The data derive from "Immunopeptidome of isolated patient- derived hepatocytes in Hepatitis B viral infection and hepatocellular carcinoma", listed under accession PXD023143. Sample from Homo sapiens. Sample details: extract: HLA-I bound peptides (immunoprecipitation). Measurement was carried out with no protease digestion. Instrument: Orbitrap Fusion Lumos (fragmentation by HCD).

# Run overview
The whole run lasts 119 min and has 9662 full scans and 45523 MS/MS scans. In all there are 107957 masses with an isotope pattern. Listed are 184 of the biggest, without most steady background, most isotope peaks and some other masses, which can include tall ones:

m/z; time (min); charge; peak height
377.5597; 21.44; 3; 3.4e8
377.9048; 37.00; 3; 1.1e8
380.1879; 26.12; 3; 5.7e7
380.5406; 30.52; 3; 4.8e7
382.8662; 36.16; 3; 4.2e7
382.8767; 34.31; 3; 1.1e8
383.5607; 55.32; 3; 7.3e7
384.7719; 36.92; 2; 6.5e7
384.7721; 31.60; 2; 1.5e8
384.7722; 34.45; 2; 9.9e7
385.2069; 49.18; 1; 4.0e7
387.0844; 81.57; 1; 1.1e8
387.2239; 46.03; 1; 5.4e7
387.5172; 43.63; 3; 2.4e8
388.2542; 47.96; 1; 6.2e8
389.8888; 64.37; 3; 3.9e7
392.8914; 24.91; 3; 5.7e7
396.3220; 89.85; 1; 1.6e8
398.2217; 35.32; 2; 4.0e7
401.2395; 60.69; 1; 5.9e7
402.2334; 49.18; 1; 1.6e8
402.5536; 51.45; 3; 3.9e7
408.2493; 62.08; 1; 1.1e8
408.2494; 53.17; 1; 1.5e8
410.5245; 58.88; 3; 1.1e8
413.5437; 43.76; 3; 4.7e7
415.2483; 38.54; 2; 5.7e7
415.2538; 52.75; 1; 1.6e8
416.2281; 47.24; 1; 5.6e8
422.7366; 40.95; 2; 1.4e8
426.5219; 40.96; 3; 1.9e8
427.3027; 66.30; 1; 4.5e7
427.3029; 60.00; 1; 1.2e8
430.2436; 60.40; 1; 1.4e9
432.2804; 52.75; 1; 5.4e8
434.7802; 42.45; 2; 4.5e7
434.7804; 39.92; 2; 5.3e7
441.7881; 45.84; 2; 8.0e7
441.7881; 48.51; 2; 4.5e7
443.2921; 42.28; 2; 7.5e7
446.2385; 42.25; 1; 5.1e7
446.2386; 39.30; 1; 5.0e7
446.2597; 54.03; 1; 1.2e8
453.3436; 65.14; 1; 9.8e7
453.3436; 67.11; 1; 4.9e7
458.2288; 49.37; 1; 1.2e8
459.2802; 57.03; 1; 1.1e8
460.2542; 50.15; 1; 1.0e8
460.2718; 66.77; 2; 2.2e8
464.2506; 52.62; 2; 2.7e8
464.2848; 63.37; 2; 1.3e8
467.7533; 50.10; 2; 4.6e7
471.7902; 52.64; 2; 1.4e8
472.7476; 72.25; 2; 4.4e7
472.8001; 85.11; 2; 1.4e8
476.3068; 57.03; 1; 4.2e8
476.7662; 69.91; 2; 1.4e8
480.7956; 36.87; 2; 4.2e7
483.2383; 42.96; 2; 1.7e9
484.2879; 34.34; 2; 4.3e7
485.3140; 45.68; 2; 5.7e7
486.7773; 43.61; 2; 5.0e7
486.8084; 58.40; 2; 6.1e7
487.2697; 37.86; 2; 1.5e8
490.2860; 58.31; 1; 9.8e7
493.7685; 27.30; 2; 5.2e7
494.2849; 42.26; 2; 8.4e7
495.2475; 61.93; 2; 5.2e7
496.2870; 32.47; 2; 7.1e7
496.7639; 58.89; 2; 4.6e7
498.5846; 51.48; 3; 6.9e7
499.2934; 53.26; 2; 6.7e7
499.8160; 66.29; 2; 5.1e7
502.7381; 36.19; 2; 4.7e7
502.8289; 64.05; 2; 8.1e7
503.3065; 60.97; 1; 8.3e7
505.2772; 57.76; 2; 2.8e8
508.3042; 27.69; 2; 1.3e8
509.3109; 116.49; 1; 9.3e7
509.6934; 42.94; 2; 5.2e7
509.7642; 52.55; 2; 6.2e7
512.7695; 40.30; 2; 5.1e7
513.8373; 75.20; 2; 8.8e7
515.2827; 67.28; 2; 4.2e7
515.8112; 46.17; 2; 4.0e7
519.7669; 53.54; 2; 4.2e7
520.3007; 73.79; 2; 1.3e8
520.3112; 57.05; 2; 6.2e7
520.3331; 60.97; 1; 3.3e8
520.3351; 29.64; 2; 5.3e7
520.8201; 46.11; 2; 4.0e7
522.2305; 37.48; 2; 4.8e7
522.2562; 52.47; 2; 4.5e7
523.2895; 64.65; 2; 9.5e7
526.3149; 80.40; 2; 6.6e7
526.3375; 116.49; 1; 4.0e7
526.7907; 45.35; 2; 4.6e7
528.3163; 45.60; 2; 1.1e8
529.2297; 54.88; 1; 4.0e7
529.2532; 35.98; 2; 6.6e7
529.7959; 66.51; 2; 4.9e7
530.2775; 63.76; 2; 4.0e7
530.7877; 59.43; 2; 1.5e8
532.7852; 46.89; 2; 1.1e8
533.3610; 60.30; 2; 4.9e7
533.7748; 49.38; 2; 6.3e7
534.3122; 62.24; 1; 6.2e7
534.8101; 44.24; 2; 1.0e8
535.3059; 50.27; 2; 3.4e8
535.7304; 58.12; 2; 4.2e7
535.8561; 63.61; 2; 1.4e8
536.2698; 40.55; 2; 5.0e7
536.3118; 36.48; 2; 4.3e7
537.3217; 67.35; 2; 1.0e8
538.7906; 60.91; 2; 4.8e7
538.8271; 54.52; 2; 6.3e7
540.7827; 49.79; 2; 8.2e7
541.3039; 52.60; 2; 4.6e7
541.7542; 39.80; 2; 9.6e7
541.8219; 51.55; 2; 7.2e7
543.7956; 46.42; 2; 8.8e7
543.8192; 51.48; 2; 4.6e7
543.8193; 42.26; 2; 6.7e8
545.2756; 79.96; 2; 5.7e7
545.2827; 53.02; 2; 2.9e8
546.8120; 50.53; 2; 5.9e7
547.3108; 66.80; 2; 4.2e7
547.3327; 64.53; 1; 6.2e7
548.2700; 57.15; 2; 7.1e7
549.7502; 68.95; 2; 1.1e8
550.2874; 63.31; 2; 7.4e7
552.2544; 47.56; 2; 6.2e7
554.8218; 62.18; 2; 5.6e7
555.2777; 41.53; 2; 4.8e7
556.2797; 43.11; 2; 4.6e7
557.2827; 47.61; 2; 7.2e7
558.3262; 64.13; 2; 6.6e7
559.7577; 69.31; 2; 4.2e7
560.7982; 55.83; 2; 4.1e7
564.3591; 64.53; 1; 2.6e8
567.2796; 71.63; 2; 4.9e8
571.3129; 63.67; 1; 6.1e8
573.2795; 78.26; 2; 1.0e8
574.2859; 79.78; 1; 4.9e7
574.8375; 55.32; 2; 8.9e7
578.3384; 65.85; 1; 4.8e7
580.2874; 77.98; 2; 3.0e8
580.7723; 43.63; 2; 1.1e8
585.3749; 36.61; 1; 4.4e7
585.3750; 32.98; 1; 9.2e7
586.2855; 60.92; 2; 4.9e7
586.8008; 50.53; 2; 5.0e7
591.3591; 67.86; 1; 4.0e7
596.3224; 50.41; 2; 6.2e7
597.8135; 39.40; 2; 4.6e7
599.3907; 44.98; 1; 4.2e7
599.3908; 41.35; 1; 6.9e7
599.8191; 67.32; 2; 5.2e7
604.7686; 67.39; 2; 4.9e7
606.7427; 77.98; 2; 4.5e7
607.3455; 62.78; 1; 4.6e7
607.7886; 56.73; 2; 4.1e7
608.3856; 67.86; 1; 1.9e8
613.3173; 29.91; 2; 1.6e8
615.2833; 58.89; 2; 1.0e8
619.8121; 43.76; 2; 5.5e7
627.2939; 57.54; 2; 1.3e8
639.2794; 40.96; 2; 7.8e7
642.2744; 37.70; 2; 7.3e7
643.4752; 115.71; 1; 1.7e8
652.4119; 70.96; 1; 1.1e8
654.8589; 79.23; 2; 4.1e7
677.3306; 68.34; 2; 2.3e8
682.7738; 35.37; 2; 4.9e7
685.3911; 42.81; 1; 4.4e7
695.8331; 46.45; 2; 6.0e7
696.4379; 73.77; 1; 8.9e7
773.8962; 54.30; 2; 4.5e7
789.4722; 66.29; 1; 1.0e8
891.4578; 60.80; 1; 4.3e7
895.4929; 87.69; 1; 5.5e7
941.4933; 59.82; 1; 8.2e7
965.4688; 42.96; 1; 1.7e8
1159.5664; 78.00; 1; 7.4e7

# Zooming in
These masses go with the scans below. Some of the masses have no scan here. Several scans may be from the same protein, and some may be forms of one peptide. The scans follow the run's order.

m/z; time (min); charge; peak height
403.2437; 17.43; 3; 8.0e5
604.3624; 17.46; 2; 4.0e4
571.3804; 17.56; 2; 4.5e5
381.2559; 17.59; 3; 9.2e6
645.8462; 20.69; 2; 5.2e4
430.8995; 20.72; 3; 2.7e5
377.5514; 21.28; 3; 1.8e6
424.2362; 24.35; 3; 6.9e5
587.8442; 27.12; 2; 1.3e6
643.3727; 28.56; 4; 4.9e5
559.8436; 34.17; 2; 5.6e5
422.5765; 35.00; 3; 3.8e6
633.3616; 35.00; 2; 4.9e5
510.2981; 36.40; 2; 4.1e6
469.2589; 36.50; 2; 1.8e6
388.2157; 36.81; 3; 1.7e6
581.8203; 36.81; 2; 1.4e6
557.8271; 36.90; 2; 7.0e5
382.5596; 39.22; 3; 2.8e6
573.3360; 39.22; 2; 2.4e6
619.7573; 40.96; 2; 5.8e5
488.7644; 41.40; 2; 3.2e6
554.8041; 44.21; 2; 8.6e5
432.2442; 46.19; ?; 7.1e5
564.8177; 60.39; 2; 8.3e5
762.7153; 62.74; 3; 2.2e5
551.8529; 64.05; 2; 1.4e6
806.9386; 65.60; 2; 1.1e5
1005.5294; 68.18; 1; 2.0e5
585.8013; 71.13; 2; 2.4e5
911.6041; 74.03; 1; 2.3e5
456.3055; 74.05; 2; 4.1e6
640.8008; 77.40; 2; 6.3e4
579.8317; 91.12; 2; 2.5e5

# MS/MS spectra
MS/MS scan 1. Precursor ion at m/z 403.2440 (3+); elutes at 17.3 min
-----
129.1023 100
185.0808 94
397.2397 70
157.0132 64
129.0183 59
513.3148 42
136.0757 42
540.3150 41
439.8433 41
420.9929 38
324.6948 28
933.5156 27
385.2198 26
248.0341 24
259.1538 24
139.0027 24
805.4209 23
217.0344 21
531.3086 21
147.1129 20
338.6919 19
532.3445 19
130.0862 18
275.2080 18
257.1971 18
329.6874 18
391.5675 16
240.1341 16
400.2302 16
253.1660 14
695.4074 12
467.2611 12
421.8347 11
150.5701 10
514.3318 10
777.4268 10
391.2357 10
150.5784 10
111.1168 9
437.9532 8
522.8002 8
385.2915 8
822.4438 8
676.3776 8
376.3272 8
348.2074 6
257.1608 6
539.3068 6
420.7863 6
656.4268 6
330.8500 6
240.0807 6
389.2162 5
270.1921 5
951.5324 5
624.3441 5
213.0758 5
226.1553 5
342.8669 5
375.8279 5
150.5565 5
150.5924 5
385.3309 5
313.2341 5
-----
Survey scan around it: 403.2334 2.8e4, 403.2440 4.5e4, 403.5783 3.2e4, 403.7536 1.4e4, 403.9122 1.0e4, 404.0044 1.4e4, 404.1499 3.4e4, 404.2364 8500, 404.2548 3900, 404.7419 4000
Annotation: 129.1023 [y1-H2O] | 130.0862 [y1-NH3] | 136.0757 [Imm-Y] | 147.1129 [y1] | 253.1660 [b2-NH3] | 257.1608 [b4++] | 257.1971 [y2-H2O] | 270.1921 [b2] | 275.2080 [y2] | 329.6874 [b5-H2O++] | 338.6919 [b5++] | 348.2074 [y5++] | 385.2198 [b3] | 385.2915 [y3-H2O] | 397.2397 [precursor-H2O+++] | 400.2302 [int(RDK)] | 467.2611 [b7++] | 513.3148 [b4] | 514.3318 [y4-H2O] | 522.8002 [b8-NH3++] | 531.3086 [b8++] | 532.3445 [y4] | 539.3068 [y8-NH3++] | 676.3776 [b5] | 695.4074 [y5] | 777.4268 [a6] | 805.4209 [b6] | 933.5156 [b7]
Best match: IRDKYEKKK [99%]

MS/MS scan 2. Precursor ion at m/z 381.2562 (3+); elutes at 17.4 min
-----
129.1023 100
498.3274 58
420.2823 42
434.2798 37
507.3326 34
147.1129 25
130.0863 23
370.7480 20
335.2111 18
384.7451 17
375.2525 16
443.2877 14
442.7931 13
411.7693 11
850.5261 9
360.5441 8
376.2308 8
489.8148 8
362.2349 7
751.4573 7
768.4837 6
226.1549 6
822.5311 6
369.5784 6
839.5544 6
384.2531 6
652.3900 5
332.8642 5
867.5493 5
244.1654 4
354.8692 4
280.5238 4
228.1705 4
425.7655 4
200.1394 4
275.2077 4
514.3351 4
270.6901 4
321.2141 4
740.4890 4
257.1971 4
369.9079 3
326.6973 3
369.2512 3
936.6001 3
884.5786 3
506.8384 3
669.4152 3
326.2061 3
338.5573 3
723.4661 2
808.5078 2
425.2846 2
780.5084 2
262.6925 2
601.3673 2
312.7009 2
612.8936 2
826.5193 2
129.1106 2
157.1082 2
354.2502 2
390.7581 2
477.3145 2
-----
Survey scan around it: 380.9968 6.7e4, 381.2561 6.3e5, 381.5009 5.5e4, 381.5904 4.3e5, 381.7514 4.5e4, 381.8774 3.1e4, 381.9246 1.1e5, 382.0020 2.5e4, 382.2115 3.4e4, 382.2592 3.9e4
Annotation: 129.1023 [y1-H2O] | 130.0863 [y1-NH3] | 147.1129 [y1] | 157.1082 [b2++] | 228.1705 [int(VK)] | 244.1654 [y6+++] | 257.1971 [y2-H2O] | 270.6901 [b4++] | 275.2077 [y2] | 326.2061 [b5-H2O++] | 326.6973 [b5-NH3++] | 335.2111 [b5++] | 375.2525 [precursor-H2O+++] | 376.2308 [b6-NH3++] | 384.7451 [b6++] | 425.7655 [b7-NH3++] | 434.2798 [b7++] | 489.8148 [b8-NH3++] | 498.3274 [b8++] | 652.3900 [b5-NH3] | 669.4152 [b5] | 740.4890 [a6] | 751.4573 [b6-NH3] | 768.4837 [b6] | 839.5544 [a7] | 850.5261 [b7-NH3] | 867.5493 [b7]
Best match: RRVKEVVKK [99%]

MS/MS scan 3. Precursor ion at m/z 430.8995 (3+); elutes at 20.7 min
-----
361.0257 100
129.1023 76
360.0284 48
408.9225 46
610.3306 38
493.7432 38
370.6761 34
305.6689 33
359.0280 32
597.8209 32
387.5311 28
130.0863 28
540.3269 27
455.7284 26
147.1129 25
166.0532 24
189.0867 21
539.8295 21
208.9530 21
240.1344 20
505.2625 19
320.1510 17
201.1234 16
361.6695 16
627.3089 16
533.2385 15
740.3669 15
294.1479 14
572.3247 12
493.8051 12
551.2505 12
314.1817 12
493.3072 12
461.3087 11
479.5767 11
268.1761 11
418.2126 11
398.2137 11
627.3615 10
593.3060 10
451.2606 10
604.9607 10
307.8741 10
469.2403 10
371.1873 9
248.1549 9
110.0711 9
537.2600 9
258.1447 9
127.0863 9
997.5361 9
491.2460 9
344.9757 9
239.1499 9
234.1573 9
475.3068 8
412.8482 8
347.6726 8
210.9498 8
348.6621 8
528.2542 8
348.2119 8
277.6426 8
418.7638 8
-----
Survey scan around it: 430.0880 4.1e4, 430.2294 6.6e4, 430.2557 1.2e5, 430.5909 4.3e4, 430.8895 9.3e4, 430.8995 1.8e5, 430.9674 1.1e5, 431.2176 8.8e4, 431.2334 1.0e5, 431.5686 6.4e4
Annotation: 166.0532 [y1] | 248.1549 [b4-NH3++] | 268.1761 [b2-NH3] | 294.1479 [y2] | 305.6689 [b5-NH3++] | 314.1817 [b5++] | 533.2385 [y4-H2O] | 551.2505 [y4] | 610.3306 [b5-NH3] | 627.3615 [b5] | 997.5361 [b8]
Best match: KRVQDLEQKM(ox) [90%]

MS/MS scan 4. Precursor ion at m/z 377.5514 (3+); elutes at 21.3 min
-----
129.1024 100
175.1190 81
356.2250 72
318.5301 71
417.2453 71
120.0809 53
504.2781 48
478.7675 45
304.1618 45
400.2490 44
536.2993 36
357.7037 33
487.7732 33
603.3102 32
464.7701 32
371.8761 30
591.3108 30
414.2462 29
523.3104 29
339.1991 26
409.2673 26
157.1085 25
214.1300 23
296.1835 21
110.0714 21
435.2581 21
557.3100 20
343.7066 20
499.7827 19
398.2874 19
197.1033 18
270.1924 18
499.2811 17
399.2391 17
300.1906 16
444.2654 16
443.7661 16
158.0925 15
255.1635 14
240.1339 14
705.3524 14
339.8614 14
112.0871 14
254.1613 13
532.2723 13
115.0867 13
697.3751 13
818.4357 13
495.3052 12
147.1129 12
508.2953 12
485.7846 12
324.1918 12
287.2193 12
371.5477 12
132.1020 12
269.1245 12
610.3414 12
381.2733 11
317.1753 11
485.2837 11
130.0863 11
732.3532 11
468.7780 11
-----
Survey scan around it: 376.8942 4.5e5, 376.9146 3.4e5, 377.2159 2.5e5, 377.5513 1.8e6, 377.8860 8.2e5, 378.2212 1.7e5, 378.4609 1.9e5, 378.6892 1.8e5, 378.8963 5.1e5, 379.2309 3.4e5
Annotation: 112.0871 [Imm-R-NH3] | 157.1085 [b2++] | 158.0925 [y1-NH3] | 175.1190 [y1] | 296.1835 [b2-NH3] | 304.1618 [y2] | 357.7037 [b6++] | 371.5477 [precursor-H2O+++] | 371.8761 [precursor-NH3+++] | 399.2391 [y3-H2O] | 409.2673 [b3-NH3] | 414.2462 [b7++] | 417.2453 [y3] | 478.7675 [b8++] | 487.7732 [y8++] | 504.2781 [y4] | 523.3104 [b4-NH3] | 591.3108 [y5] | 610.3414 [b5-NH3] | 697.3751 [b6-NH3] | 705.3524 [y6] | 818.4357 [y7]
Best match: RRLNSSLER [99%]

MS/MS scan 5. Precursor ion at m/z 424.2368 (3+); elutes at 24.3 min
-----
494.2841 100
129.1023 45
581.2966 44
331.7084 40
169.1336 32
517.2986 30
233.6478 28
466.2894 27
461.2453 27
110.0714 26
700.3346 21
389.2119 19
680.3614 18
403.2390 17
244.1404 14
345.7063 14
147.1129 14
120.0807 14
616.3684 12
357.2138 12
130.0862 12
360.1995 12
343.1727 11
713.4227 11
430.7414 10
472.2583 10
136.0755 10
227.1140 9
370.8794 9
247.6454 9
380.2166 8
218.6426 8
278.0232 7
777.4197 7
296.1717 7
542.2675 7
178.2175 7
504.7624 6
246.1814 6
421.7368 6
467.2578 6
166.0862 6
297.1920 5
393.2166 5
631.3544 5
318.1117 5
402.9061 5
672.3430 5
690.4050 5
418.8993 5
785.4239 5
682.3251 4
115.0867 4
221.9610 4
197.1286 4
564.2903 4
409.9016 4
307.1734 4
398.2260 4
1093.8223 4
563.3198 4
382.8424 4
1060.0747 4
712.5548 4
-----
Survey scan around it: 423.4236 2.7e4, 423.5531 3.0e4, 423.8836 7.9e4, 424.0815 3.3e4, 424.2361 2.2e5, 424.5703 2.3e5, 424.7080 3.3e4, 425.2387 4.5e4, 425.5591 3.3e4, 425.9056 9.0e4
Annotation: 110.0714 [Imm-H] | 129.1023 [y1-H2O] | 130.0862 [y1-NH3] | 147.1129 [y1] | 227.1140 [b2-NH3] | 244.1404 [b2] | 246.1814 [y2] | 247.6454 [b4++] | 296.1717 [b5++] | 345.7063 [b6++] | 357.2138 [y7-CH4SO++] | 380.2166 [b7-H2O++] | 389.2119 [y7++] | 393.2166 [y3] | 402.9061 [precursor-CH4SO+++] | 430.7414 [b8-H2O++] | 466.2894 [a4] | 494.2841 [b4] | 517.2986 [y5-CH4SO] | 581.2966 [y5] | 616.3684 [y6-CH4SO] | 680.3614 [y6] | 690.4050 [b6] | 713.4227 [y7-CH4SO] | 777.4197 [y7]
Best match: SRIHPVSTM(ox)VK [99%]

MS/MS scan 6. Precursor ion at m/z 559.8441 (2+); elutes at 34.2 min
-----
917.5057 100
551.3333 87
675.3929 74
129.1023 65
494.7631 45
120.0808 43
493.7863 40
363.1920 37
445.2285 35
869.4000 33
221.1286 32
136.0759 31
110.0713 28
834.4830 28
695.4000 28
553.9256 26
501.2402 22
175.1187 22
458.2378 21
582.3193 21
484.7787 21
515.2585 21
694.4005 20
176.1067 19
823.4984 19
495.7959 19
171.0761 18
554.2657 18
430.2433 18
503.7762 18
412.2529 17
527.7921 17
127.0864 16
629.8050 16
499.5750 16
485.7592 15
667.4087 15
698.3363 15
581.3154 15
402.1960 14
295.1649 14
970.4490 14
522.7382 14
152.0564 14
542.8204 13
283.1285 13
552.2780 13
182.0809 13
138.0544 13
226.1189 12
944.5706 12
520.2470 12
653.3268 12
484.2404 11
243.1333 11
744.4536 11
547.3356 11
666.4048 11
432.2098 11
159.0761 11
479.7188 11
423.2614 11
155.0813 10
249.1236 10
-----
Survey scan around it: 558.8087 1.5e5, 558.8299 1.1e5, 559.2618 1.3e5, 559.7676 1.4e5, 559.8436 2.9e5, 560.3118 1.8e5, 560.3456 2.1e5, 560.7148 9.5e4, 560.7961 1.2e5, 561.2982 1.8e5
Annotation: 120.0808 [Imm-F] | 175.1187 [y1] | 495.7959 [y8++] | 551.3333 [precursor-NH3++] | 744.4536 [b6] | 834.4830 [y7] | 944.5706 [b8]
Best match: KRFQAIISR [95%]

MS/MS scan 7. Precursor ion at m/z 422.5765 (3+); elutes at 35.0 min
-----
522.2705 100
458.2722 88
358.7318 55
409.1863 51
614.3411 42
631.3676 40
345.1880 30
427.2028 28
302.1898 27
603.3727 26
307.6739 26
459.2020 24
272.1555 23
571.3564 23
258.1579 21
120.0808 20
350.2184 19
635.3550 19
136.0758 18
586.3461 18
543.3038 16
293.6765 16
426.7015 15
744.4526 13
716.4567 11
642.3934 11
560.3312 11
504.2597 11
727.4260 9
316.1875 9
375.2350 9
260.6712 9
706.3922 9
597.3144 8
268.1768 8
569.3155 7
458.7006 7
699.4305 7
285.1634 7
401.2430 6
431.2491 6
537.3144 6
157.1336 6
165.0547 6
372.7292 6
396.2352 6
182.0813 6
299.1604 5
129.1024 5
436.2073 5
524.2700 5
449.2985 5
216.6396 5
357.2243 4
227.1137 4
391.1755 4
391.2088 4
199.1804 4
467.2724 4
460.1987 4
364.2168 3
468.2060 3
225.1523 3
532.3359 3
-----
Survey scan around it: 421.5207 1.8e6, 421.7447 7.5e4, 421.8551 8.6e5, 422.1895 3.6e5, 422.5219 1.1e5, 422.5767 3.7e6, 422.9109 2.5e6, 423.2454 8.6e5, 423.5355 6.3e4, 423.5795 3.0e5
Annotation: 120.0808 [Imm-F] | 216.6396 [b3++] | 258.1579 [y2-CH4SO] | 268.1768 [b2-NH3] | 272.1555 [b4-NH3++] | 307.6739 [b5-NH3++] | 316.1875 [b5++] | 345.1880 [y6-NH3++] | 357.2243 [int(ISR)] | 364.2168 [b6-NH3++] | 372.7292 [b6++] | 391.1755 [y3-H2O] | 401.2430 [precursor-CH4SO+++] | 409.1863 [y3] | 458.2722 [y4-CH4SO] | 504.2597 [y4-H2O] | 522.2705 [y4] | 532.3359 [a4] | 537.3144 [y9-CH4SO++] | 543.3038 [b4-NH3] | 560.3312 [b4] | 569.3155 [y9++] | 571.3564 [y5-CH4SO] | 603.3727 [a5] | 614.3411 [b5-NH3] | 631.3676 [b5] | 635.3550 [y5] | 642.3934 [y6-CH4SO] | 706.3922 [y6] | 716.4567 [a6] | 727.4260 [b6-NH3] | 744.4526 [b6]
Best match: KRFQAIISRM(ox) [99%]

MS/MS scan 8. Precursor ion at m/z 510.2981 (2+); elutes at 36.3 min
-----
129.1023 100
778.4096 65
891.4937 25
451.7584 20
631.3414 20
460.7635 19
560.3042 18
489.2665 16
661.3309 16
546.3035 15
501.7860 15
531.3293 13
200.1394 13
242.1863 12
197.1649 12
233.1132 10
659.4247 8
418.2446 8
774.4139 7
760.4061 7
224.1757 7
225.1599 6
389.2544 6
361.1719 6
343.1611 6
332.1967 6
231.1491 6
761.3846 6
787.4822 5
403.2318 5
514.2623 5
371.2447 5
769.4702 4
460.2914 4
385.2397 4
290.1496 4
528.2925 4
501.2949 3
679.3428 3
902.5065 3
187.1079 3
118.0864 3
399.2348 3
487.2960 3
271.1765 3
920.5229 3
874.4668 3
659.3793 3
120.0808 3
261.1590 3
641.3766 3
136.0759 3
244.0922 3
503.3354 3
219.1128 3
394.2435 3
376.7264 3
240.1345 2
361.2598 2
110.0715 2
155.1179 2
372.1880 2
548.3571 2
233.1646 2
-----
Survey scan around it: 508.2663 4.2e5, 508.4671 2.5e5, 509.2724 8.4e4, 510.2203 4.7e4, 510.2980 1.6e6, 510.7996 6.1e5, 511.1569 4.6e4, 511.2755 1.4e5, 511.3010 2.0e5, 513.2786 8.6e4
Annotation: 118.0864 [y1] | 120.0808 [Imm-F] | 200.1394 [int(AK)] | 219.1128 [int(FA)] | 224.1757 [b2-H2O] | 225.1599 [b2-NH3] | 233.1132 [y2] | 233.1646 [int(LF-CO)] | 242.1863 [b2] | 244.0922 [int(QD)] | 261.1590 [int(LF)] | 271.1765 [int(AAK)] | 290.1496 [int(FAA)] | 332.1967 [int(LFA)] | 343.1611 [y3-H2O] | 361.1719 [y3] | 361.2598 [a3] | 371.2447 [b3-H2O] | 372.1880 [int(KQD)] | 385.2397 [b7-H2O++] | 389.2544 [b3] | 394.2435 [b7++] | 399.2348 [int(AAKQ)] | 403.2318 [int(LFAA)] | 418.2446 [int(FAAK)] | 451.7584 [b8++] | 460.2914 [b4] | 489.2665 [y4] | 501.2949 [precursor-H2O++] | 501.7860 [precursor-NH3++] | 503.3354 [a5] | 531.3293 [b5] | 560.3042 [y5] | 631.3414 [y6] | 659.4247 [b6] | 760.4061 [y7-H2O] | 761.3846 [y7-NH3] | 769.4702 [b7-H2O] | 778.4096 [y7] | 787.4822 [b7] | 874.4668 [y8-NH3] | 891.4937 [y8] | 902.5065 [b8]
Best match: KLFAAKQDV [99%]

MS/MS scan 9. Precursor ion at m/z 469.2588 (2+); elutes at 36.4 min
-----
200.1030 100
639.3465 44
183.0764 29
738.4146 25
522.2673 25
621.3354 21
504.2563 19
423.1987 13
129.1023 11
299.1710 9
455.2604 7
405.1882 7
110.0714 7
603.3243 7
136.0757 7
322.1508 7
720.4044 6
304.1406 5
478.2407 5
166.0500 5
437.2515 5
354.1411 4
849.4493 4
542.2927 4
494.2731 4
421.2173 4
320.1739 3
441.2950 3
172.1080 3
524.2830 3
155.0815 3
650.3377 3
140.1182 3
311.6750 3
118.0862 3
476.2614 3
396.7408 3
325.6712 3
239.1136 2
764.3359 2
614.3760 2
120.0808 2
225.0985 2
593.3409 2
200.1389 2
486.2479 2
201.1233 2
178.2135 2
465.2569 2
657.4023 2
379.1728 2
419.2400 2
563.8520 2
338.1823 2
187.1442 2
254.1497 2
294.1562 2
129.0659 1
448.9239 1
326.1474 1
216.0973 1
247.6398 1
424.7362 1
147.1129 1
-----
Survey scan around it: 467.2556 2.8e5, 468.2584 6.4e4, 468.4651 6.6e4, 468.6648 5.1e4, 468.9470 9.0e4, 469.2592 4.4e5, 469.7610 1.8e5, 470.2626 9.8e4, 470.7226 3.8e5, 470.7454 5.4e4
Annotation: 110.0714 [Imm-H] | 118.0862 [y1] | 172.1080 [a2] | 183.0764 [b2-NH3] | 200.1030 [b2] | 201.1233 [int(TV)] | 225.0985 [int(SH)] | 239.1136 [int(HT)] | 299.1710 [b3] | 304.1406 [int(PSH-H2O)] | 320.1739 [y6++] | 322.1508 [int(PSH)] | 326.1474 [int(SHT)] | 338.1823 [int(HTV)] | 421.2173 [int(VPSH)] | 423.1987 [int(PSHT)] | 424.7362 [y8-H2O++] | 437.2515 [y4-H2O] | 455.2604 [y4] | 522.2673 [int(PSHTV)] | 524.2830 [y5-H2O] | 542.2927 [y5] | 621.3354 [y6-H2O] | 639.3465 [y6] | 720.4044 [y7-H2O] | 738.4146 [y7] | 849.4493 [y8-NH3]
Best match: AQVPSHTVV [99%]

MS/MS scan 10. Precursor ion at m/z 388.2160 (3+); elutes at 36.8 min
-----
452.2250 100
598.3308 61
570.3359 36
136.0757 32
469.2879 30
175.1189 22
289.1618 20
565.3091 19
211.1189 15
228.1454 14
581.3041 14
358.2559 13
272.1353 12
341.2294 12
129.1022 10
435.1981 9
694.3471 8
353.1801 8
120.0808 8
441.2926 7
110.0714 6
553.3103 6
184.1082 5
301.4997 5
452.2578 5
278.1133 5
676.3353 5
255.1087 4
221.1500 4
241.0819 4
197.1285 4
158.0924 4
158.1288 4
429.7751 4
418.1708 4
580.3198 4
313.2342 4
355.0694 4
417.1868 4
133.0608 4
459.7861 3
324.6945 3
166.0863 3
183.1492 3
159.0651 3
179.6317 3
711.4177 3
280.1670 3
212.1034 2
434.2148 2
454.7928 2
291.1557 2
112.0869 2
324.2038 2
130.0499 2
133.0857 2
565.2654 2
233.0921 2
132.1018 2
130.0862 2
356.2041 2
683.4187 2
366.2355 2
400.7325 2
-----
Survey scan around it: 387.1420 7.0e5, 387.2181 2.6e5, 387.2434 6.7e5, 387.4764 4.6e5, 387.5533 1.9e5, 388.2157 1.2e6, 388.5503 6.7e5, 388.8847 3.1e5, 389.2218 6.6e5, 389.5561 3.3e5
Annotation: 112.0869 [Imm-R-NH3] | 136.0757 [Imm-Y] | 158.0924 [y1-NH3] | 175.1189 [y1] | 211.1189 [b2-NH3] | 228.1454 [b2] | 272.1353 [y2-NH3] | 278.1133 [int(YN)] | 289.1618 [y2] | 291.1557 [b5-NH3++] | 313.2342 [a3] | 324.2038 [b3-NH3] | 341.2294 [b3] | 434.2148 [y3-H2O] | 435.1981 [y3-NH3] | 441.2926 [a4] | 452.2250 [y3] | 452.2578 [b4-NH3] | 469.2879 [b4] | 565.3091 [y4] | 570.3359 [a5] | 580.3198 [b5-H2O] | 581.3041 [b5-NH3] | 598.3308 [b5] | 676.3353 [y5-H2O] | 683.4187 [a6] | 694.3471 [y5] | 711.4177 [b6]
Best match: ARLQEIYNR [99%]

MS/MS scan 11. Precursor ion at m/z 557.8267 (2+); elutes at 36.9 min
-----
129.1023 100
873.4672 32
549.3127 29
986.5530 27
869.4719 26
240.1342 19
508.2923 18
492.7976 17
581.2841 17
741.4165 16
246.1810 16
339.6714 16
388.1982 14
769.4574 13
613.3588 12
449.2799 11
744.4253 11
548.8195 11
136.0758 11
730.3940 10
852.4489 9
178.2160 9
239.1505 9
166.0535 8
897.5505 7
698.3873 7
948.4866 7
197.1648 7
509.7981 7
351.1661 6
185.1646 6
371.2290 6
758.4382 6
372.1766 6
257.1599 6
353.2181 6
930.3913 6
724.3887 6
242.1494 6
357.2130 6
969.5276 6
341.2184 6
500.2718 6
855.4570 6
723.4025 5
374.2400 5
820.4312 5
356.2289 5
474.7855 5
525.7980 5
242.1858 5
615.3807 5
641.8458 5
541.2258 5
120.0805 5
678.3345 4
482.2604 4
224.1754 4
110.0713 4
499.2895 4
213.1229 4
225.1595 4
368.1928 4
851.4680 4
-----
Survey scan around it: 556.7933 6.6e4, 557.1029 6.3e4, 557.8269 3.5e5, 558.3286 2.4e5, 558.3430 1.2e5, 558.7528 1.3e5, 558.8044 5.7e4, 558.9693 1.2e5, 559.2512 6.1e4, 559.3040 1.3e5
Annotation: 224.1754 [b2-H2O] | 225.1595 [b2-NH3] | 242.1494 [int(LQ)] | 242.1858 [b2] | 246.1810 [y2] | 257.1599 [int(QK)] | 353.2181 [b3-H2O] | 356.2289 [y3-H2O] | 357.2130 [y3-NH3] | 371.2290 [b3] | 372.1766 [int(LEE)] | 374.2400 [y3] | 482.2604 [b4-H2O] | 499.2895 [b8++] | 500.2718 [b4] | 548.8195 [precursor-H2O++] | 549.3127 [precursor-NH3++] | 613.3588 [b5] | 615.3807 [y5] | 723.4025 [b6-H2O] | 724.3887 [b6-NH3] | 741.4165 [b6] | 744.4253 [y6] | 851.4680 [b7-H2O] | 852.4489 [b7-NH3] | 855.4570 [y7-H2O] | 869.4719 [b7] | 873.4672 [y7] | 969.5276 [y8-NH3] | 986.5530 [y8]
Best match: KLEELQQKV [99%]

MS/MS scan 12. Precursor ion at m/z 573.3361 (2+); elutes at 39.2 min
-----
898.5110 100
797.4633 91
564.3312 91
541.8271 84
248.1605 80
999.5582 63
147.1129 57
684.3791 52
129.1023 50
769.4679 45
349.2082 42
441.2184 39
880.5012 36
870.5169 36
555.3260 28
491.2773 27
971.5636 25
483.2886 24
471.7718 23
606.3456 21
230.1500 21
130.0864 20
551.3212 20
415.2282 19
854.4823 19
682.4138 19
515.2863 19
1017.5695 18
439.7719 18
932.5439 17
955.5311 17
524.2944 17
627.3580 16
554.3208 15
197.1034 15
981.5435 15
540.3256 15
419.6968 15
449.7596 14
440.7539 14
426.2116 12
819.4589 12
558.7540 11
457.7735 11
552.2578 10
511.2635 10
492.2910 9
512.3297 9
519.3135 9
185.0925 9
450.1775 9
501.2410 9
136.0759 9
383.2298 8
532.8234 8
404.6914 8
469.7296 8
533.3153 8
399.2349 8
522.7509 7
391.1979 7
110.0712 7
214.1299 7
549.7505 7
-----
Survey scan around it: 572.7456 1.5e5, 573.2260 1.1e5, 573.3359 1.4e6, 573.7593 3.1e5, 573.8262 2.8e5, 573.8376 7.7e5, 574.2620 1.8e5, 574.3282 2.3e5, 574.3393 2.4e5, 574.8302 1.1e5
Annotation: 129.1023 [y1-H2O] | 130.0864 [y1-NH3] | 147.1129 [y1] | 197.1034 [b2-NH3] | 214.1299 [b2] | 230.1500 [y2-H2O] | 248.1605 [y2] | 349.2082 [y3] | 399.2349 [b8++] | 440.7539 [b9-H2O++] | 449.7596 [b9++] | 457.7735 [y9-H2O++] | 491.2773 [b10-H2O++] | 512.3297 [a5] | 519.3135 [y5] | 540.3256 [b5] | 564.3312 [precursor-H2O++] | 606.3456 [y6] | 627.3580 [b6] | 684.3791 [b7] | 769.4679 [a8] | 797.4633 [b8] | 819.4589 [y8] | 870.5169 [a9] | 880.5012 [b9-H2O] | 898.5110 [b9] | 932.5439 [y9] | 971.5636 [a10] | 981.5435 [b10-H2O] | 999.5582 [b10]
Best match: GRINVSGLTTK [99%]

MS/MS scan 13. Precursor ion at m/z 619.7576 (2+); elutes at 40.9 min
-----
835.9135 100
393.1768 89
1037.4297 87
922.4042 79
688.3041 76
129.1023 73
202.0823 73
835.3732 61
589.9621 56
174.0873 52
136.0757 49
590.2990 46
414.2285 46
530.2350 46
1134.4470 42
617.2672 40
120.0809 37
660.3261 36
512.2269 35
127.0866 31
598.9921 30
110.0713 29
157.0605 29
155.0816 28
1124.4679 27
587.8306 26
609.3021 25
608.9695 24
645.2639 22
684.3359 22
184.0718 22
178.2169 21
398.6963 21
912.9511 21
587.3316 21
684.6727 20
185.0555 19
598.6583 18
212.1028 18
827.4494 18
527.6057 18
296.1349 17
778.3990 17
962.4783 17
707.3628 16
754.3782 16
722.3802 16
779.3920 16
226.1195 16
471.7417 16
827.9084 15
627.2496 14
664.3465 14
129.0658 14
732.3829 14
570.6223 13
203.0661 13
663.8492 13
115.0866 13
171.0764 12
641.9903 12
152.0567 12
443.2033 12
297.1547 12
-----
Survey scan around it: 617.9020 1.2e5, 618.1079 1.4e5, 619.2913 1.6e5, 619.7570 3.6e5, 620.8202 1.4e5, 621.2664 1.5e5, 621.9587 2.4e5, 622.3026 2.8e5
Annotation: 110.0713 [Imm-H] | 120.0809 [Imm-F] | 136.0757 [Imm-Y] | 174.0873 [a2] | 184.0718 [b2-H2O] | 185.0555 [b2-NH3] | 202.0823 [b2] | 296.1349 [int(ASH)] | 393.1768 [y3] | 443.2033 [int(FASH)] | 512.2269 [y4-H2O] | 530.2350 [y4] | 617.2672 [y5] | 688.3041 [y6] | 835.3732 [y7] | 922.4042 [y8] | 1037.4297 [y9] | 1124.4679 [y10]
Best match: NSDSFASHPNY [99%]

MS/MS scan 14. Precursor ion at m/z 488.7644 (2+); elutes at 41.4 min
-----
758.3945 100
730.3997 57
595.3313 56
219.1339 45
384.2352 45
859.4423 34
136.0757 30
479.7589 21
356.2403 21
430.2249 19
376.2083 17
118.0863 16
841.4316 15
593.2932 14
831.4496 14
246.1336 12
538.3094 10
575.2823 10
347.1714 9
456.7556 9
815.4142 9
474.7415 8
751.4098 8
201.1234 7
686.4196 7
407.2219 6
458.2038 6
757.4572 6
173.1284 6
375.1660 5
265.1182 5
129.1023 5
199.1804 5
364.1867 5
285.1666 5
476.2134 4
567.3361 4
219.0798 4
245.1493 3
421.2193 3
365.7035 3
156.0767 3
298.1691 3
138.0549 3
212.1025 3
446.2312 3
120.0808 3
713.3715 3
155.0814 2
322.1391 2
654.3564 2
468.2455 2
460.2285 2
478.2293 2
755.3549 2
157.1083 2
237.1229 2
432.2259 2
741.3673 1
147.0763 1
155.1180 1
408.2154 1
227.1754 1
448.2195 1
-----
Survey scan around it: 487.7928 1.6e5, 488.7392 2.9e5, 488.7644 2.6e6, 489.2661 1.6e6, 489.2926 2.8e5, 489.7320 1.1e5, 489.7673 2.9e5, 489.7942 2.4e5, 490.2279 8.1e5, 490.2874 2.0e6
Annotation: 118.0863 [y1] | 136.0757 [Imm-Y] | 155.0814 [int(PG)] | 201.1234 [y2-H2O] | 212.1025 [int(PGG)] | 219.1339 [y2] | 237.1229 [int(YT-CO)] | 265.1182 [int(YT)] | 285.1666 [b2] | 298.1691 [b6++] | 322.1391 [int(GYT)] | 356.2403 [a3] | 364.1867 [y3-H2O] | 375.1660 [int(PGGY)] | 384.2352 [b3] | 421.2193 [b8-H2O++] | 430.2249 [b8++] | 476.2134 [int(PGGYT)] | 478.2293 [y5-H2O] | 479.7589 [precursor-H2O++] | 538.3094 [b5] | 567.3361 [a6] | 575.2823 [y6-H2O] | 593.2932 [y6] | 595.3313 [b6] | 730.3997 [a7] | 741.3673 [b7-NH3] | 758.3945 [b7] | 831.4496 [a8] | 841.4316 [b8-H2O] | 859.4423 [b8]
Best match: RQVPGGYTV [99%]

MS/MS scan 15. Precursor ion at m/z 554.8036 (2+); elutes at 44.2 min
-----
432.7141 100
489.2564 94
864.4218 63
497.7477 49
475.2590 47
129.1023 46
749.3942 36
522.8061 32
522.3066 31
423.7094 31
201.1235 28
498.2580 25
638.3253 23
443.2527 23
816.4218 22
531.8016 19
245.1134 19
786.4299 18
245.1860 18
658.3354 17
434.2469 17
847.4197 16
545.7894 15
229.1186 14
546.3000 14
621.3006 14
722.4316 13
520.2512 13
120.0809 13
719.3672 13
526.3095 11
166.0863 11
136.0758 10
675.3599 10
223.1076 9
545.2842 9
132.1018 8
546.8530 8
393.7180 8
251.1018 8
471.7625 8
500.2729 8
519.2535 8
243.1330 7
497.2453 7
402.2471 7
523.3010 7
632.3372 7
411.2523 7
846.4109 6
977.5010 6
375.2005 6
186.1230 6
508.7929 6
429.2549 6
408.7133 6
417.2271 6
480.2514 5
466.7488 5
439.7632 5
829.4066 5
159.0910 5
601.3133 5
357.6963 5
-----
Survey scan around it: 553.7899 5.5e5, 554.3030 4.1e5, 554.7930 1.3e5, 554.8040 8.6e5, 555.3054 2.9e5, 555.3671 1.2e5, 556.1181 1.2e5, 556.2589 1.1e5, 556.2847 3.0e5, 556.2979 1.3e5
Annotation: 120.0809 [Imm-F] | 132.1018 [y1] | 245.1860 [y2] | 375.2005 [b6++] | 423.7094 [b7-H2O++] | 432.7141 [b7++] | 480.2514 [b8-H2O++] | 489.2564 [b8++] | 520.2512 [b4] | 621.3006 [b5] | 749.3942 [b6] | 846.4109 [b7-H2O] | 864.4218 [b7] | 977.5010 [b8]
Best match: FRSETKDLL [99%]

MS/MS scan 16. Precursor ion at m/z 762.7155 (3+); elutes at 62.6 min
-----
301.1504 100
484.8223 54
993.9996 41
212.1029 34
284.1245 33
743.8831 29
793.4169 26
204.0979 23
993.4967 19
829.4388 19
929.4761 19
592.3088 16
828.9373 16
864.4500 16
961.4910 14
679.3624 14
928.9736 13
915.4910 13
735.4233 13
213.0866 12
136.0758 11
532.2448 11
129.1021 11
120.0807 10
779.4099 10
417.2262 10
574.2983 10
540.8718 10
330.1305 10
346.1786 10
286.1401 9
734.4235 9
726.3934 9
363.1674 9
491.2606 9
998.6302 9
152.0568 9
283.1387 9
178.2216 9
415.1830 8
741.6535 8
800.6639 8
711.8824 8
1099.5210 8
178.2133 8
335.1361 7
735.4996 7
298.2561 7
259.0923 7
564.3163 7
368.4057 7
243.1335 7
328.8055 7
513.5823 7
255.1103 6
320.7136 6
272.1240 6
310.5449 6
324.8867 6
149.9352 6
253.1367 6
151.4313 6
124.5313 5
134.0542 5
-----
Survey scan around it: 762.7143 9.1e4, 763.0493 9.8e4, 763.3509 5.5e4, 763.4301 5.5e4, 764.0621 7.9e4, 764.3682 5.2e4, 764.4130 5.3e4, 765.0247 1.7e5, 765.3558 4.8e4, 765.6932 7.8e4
Annotation: 204.0979 [y2] | 272.1240 [int(AAE)] | 283.1387 [y3-H2O] | 284.1245 [y3-NH3] | 286.1401 [int(GID)] | 301.1504 [y3] | 330.1305 [int(AEE)] | 415.1830 [int(GIDE)] | 417.2262 [b3] | 679.3624 [b12++] | 743.8831 [b13++] | 793.4169 [b14++] | 828.9373 [b15++] | 829.4388 [b15++ iso1] | 864.4500 [b16++] | 928.9736 [b17++] | 929.4761 [b17++ iso1] | 993.4967 [b18++] | 993.9996 [b18++ iso1]
Best match: RM(ox)IKLGLGIDEDEVAAEEPNA [99%]

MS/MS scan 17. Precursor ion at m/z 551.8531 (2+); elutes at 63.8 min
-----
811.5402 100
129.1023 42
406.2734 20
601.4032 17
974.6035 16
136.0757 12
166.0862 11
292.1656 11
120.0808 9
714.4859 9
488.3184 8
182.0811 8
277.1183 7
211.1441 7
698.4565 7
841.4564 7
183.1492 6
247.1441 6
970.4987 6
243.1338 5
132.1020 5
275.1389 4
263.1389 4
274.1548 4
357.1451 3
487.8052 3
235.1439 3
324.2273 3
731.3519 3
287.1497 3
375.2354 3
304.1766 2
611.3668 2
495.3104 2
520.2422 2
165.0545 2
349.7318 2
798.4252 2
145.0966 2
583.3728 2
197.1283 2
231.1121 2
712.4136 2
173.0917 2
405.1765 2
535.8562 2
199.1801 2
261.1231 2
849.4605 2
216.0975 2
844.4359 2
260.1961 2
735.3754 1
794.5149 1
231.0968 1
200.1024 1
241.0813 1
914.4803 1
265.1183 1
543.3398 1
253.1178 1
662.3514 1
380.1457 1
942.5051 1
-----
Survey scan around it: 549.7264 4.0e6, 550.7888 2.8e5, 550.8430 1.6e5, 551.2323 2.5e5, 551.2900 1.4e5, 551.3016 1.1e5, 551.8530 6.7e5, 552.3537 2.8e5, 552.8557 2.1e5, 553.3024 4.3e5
Annotation: 132.1020 [y1] | 136.0757 [Imm-Y] | 183.1492 [int(PL-CO)] | 211.1441 [int(PL)] | 261.1231 [int(YP)] | 274.1548 [b2-H2O] | 275.1389 [b2-NH3] | 292.1656 [b2] | 324.2273 [int(PLL)] | 375.2354 [y3] | 406.2734 [y7++] | 487.8052 [y8++] | 488.3184 [y4] | 543.3398 [precursor-NH3++] | 601.4032 [y5] | 714.4859 [y6] | 794.5149 [y7-NH3] | 811.5402 [y7] | 974.6035 [y8]
Best match: KYPLLISRI [99%]

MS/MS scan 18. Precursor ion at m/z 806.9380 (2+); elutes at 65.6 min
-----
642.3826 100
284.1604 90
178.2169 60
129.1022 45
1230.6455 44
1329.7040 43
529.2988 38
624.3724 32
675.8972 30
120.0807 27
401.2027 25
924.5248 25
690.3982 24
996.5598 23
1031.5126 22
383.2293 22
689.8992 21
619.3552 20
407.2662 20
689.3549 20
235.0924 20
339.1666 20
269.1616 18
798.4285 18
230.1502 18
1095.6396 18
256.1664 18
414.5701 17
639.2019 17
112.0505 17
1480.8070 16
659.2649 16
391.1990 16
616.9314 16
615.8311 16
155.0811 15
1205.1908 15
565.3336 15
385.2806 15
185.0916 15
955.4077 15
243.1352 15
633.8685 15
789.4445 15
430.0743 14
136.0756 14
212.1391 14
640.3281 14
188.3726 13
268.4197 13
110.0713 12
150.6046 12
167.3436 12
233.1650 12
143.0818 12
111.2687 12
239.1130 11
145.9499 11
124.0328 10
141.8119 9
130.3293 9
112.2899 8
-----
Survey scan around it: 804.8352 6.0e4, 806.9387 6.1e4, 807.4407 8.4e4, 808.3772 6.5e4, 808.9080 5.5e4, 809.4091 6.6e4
Annotation: 120.0807 [Imm-F] | 185.0916 [b2] | 235.0924 [y2] | 256.1664 [a3] | 284.1604 [b3] | 383.2293 [b4] | 565.3336 [b6-NH3] | 615.8311 [y11++] | 689.3549 [y6] | 689.8992 [b13++] | 690.3982 [b13++ iso1] | 798.4285 [precursor-NH3++] | 924.5248 [b9] | 1031.5126 [y9] | 1230.6455 [y11] | 1329.7040 [y12]
Best match: (ac)-AAVVAKREGPPFISE [90%]

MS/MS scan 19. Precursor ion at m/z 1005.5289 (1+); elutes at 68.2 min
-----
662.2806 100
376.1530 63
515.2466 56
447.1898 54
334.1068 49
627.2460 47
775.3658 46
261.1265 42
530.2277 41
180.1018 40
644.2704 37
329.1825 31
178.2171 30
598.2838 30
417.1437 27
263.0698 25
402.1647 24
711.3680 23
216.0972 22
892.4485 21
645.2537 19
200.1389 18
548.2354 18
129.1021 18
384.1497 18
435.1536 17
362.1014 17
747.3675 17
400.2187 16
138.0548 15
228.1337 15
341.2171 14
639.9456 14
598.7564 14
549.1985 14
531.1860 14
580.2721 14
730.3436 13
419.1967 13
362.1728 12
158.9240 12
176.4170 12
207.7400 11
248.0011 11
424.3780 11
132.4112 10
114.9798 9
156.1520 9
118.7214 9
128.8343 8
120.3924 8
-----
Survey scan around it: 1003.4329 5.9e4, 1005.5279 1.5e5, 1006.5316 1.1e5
Annotation: 261.1265 [b2] | 329.1825 [int(TNI)] | 334.1068 [int(M(ox)DA)] | 341.2171 [int(NIL)] | 376.1530 [b3] | 400.2187 [int(ATNI)] | 402.1647 [int(DATN)] | 419.1967 [a4] | 435.1536 [int(M(ox)DAT)] | 447.1898 [b4] | 530.2277 [b5-H2O] | 548.2354 [b5] | 598.2838 [b6-CH4SO] | 644.2704 [b6-H2O] | 645.2537 [b6-NH3] | 662.2806 [b6] | 711.3680 [b7-CH4SO] | 747.3675 [a7] | 775.3658 [b7] | 892.4485 [y8]
Best match: IM(ox)DATNILV [99%]

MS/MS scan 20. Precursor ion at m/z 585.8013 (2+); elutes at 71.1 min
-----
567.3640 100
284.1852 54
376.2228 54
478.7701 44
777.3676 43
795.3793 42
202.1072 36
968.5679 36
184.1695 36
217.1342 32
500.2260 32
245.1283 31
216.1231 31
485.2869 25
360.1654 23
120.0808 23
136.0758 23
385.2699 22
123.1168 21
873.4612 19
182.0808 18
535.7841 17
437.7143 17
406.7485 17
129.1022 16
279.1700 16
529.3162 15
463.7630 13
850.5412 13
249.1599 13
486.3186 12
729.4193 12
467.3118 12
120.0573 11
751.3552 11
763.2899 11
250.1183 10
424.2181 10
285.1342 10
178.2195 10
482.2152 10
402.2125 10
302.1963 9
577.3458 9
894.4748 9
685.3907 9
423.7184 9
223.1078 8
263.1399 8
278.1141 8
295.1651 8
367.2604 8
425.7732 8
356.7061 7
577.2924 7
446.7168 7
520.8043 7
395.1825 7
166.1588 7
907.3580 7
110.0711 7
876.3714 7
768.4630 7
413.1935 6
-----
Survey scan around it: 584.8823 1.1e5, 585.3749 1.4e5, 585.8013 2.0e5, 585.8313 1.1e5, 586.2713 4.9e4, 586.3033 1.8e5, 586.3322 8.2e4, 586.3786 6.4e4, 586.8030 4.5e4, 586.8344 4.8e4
Annotation: 110.0711 [Imm-H] | 120.0808 [Imm-F] | 279.1700 [y2] | 285.1342 [b2] | 376.2228 [y3] | 395.1825 [b3-H2O] | 413.1935 [b3] | 437.7143 [b8-H2O++] | 446.7168 [b8++] | 482.2152 [b4-H2O] | 500.2260 [b4] | 577.2924 [precursor-NH3++] | 777.3676 [b7-H2O] | 795.3793 [b7]
Best match: HFQSPPTPFL [99%]

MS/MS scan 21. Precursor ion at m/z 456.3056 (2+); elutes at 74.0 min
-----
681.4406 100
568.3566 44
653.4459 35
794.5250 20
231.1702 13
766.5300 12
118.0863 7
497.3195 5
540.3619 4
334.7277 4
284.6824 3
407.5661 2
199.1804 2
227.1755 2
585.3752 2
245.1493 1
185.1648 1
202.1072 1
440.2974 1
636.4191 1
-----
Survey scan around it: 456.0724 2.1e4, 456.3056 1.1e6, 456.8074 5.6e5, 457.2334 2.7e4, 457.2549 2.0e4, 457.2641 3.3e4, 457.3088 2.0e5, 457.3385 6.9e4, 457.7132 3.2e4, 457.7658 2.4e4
Annotation: 118.0863 [y1] | 199.1804 [int(LL-CO)] | 227.1755 [int(LL)] | 231.1702 [y2] | 284.6824 [b6++] | 440.2974 [b4] | 497.3195 [b5] | 540.3619 [a6] | 568.3566 [b6] | 653.4459 [a7] | 681.4406 [b7] | 766.5300 [a8] | 794.5250 [b8]
Best match: RLAVGALLV [95%]

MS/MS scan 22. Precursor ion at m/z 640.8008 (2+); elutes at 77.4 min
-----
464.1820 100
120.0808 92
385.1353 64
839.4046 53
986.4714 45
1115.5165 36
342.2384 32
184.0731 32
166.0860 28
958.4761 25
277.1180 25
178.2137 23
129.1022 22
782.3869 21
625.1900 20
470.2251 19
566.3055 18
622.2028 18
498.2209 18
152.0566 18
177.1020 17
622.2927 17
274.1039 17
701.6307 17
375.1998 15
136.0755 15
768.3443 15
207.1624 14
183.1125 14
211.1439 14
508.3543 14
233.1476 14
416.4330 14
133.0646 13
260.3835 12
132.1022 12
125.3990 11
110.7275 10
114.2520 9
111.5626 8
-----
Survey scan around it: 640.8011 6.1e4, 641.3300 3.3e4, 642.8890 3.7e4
Annotation: 120.0808 [Imm-F] | 136.0755 [Imm-Y] | 166.0860 [y1] | 274.1039 [int(SEG)] | 277.1180 [y2-H2O] | 566.3055 [b4] | 782.3869 [b6] | 839.4046 [b7] | 958.4761 [a8] | 986.4714 [b8] | 1115.5165 [b9]
Best match: RYFVSEGFEF [95%]

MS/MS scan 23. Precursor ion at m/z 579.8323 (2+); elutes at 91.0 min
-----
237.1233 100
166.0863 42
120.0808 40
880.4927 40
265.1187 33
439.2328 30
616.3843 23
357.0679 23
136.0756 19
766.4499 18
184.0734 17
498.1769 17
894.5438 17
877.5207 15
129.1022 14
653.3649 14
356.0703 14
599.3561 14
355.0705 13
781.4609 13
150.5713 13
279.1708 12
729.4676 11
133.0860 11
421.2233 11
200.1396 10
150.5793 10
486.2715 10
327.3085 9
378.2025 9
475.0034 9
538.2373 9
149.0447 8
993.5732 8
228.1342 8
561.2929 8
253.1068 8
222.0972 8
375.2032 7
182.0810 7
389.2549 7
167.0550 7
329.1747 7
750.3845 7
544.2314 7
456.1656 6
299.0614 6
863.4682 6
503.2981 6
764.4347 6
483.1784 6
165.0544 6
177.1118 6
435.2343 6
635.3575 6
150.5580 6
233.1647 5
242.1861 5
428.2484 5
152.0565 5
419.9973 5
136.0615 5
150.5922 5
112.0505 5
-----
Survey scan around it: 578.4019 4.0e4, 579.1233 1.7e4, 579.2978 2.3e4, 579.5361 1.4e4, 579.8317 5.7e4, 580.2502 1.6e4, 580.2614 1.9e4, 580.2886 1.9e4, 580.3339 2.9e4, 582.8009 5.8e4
Annotation: 120.0808 [Imm-F] | 136.0756 [Imm-Y] | 166.0863 [y1] | 200.1396 [int(IN-CO)] | 228.1342 [int(IN)] | 237.1233 [a2] | 242.1861 [int(IK)] | 265.1187 [b2] | 279.1708 [y2] | 375.2032 [y3-H2O] | 378.2025 [b3] | 389.2549 [int(IKF)] | 503.2981 [int(KFIN)] | 635.3575 [b5-H2O] | 653.3649 [b5] | 764.4347 [y6-NH3] | 766.4499 [b6] | 781.4609 [y6] | 863.4682 [b7-NH3] | 877.5207 [y7-NH3] | 880.4927 [b7] | 894.5438 [y7] | 993.5732 [b8]
Best match: TYIKFINLF [99%]

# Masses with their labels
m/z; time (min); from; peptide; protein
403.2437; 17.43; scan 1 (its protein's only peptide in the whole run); IRDKYEKKK; SMAP2 (or a close relative) (rests on one peptide)
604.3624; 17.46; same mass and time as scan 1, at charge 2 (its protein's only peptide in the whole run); IRDKYEKKK; SMAP2 (or a close relative) (rests on one peptide)
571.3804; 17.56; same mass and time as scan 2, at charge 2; RRVKEVVKK; HSP90AB1 (or a close relative)
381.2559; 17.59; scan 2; RRVKEVVKK; HSP90AB1 (or a close relative)
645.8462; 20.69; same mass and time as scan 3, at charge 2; KRVQDLEQKM(ox); STAT3
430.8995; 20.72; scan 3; KRVQDLEQKM(ox); STAT3
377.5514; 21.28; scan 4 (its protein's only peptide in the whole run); RRLNSSLER; ZFYVE26 (rests on one peptide)
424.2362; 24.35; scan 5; SRIHPVSTM(ox)VK; LDHB
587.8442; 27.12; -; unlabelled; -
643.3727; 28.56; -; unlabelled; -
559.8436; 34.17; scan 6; KRFQAIISR; CRY2
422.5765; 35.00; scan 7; KRFQAIISRM(ox); CRY2
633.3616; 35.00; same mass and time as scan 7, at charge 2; KRFQAIISRM(ox); CRY2
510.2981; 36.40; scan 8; KLFAAKQDV; HGD
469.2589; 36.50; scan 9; AQVPSHTVV; TF
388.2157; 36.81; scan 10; ARLQEIYNR; ARHGEF2
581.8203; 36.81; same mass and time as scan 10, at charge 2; ARLQEIYNR; ARHGEF2
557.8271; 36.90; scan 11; KLEELQQKV; STAT3
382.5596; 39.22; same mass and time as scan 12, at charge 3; GRINVSGLTTK; GOT1
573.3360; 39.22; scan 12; GRINVSGLTTK; GOT1
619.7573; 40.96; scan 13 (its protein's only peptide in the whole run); NSDSFASHPNY; AKR1C3 (rests on one peptide)
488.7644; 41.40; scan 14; RQVPGGYTV; HGD
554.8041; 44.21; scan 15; FRSETKDLL; TF
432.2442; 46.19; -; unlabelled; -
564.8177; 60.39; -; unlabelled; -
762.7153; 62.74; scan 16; RM(ox)IKLGLGIDEDEVAAEEPNA; HSP90AB1
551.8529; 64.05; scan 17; KYPLLISRI; ARHGEF2
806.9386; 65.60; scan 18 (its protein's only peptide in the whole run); (ac)-AAVVAKREGPPFISE; EMC6 (rests on one peptide)
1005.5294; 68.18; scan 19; IM(ox)DATNILV; STAT3
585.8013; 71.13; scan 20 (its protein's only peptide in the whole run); HFQSPPTPFL; DRAP1 (rests on one peptide)
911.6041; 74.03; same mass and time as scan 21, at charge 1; RLAVGALLV; TF
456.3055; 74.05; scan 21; RLAVGALLV; TF
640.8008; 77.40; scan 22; RYFVSEGFEF; GOT1
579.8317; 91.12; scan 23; TYIKFINLF; AP2A1

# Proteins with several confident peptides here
- Scans 2 and 16: 2 peptides of Heat shock protein HSP 90-beta (HSP90AB1, P08238). These scans cover residues 196-204 and 682-702 of its 724 residues. 1 of the peptides could also come from a close relative.
- Scans 3, 11 and 19: 3 peptides of Signal transducer and activator of transcription 3 (STAT3, P40763). These scans cover residues 153-162, 283-291 and 659-667 of its 770 residues.
- Scans 6 and 7: 2 peptides of Cryptochrome-2 (CRY2, Q49AN0). These scans cover residues 170-179 of its 593 residues.
- Scans 8 and 14: 2 peptides of Homogentisate 1,2-dioxygenase (HGD, Q93099). These scans cover residues 237-245 and 252-260 of its 445 residues.
- Scans 9, 15 and 21: 3 peptides of Serotransferrin (TF, P02787). These scans cover residues 2-10, 263-271 and 641-649 of its 698 residues.
- Scans 10 and 17: 2 peptides of Rho guanine nucleotide exchange factor 2 (ARHGEF2, Q92974). These scans cover residues 393-401 and 440-448 of its 986 residues.
- Scans 12 and 22: 2 peptides of Aspartate aminotransferase, cytoplasmic (GOT1, P17174). These scans cover residues 242-251 and 386-396 of its 413 residues.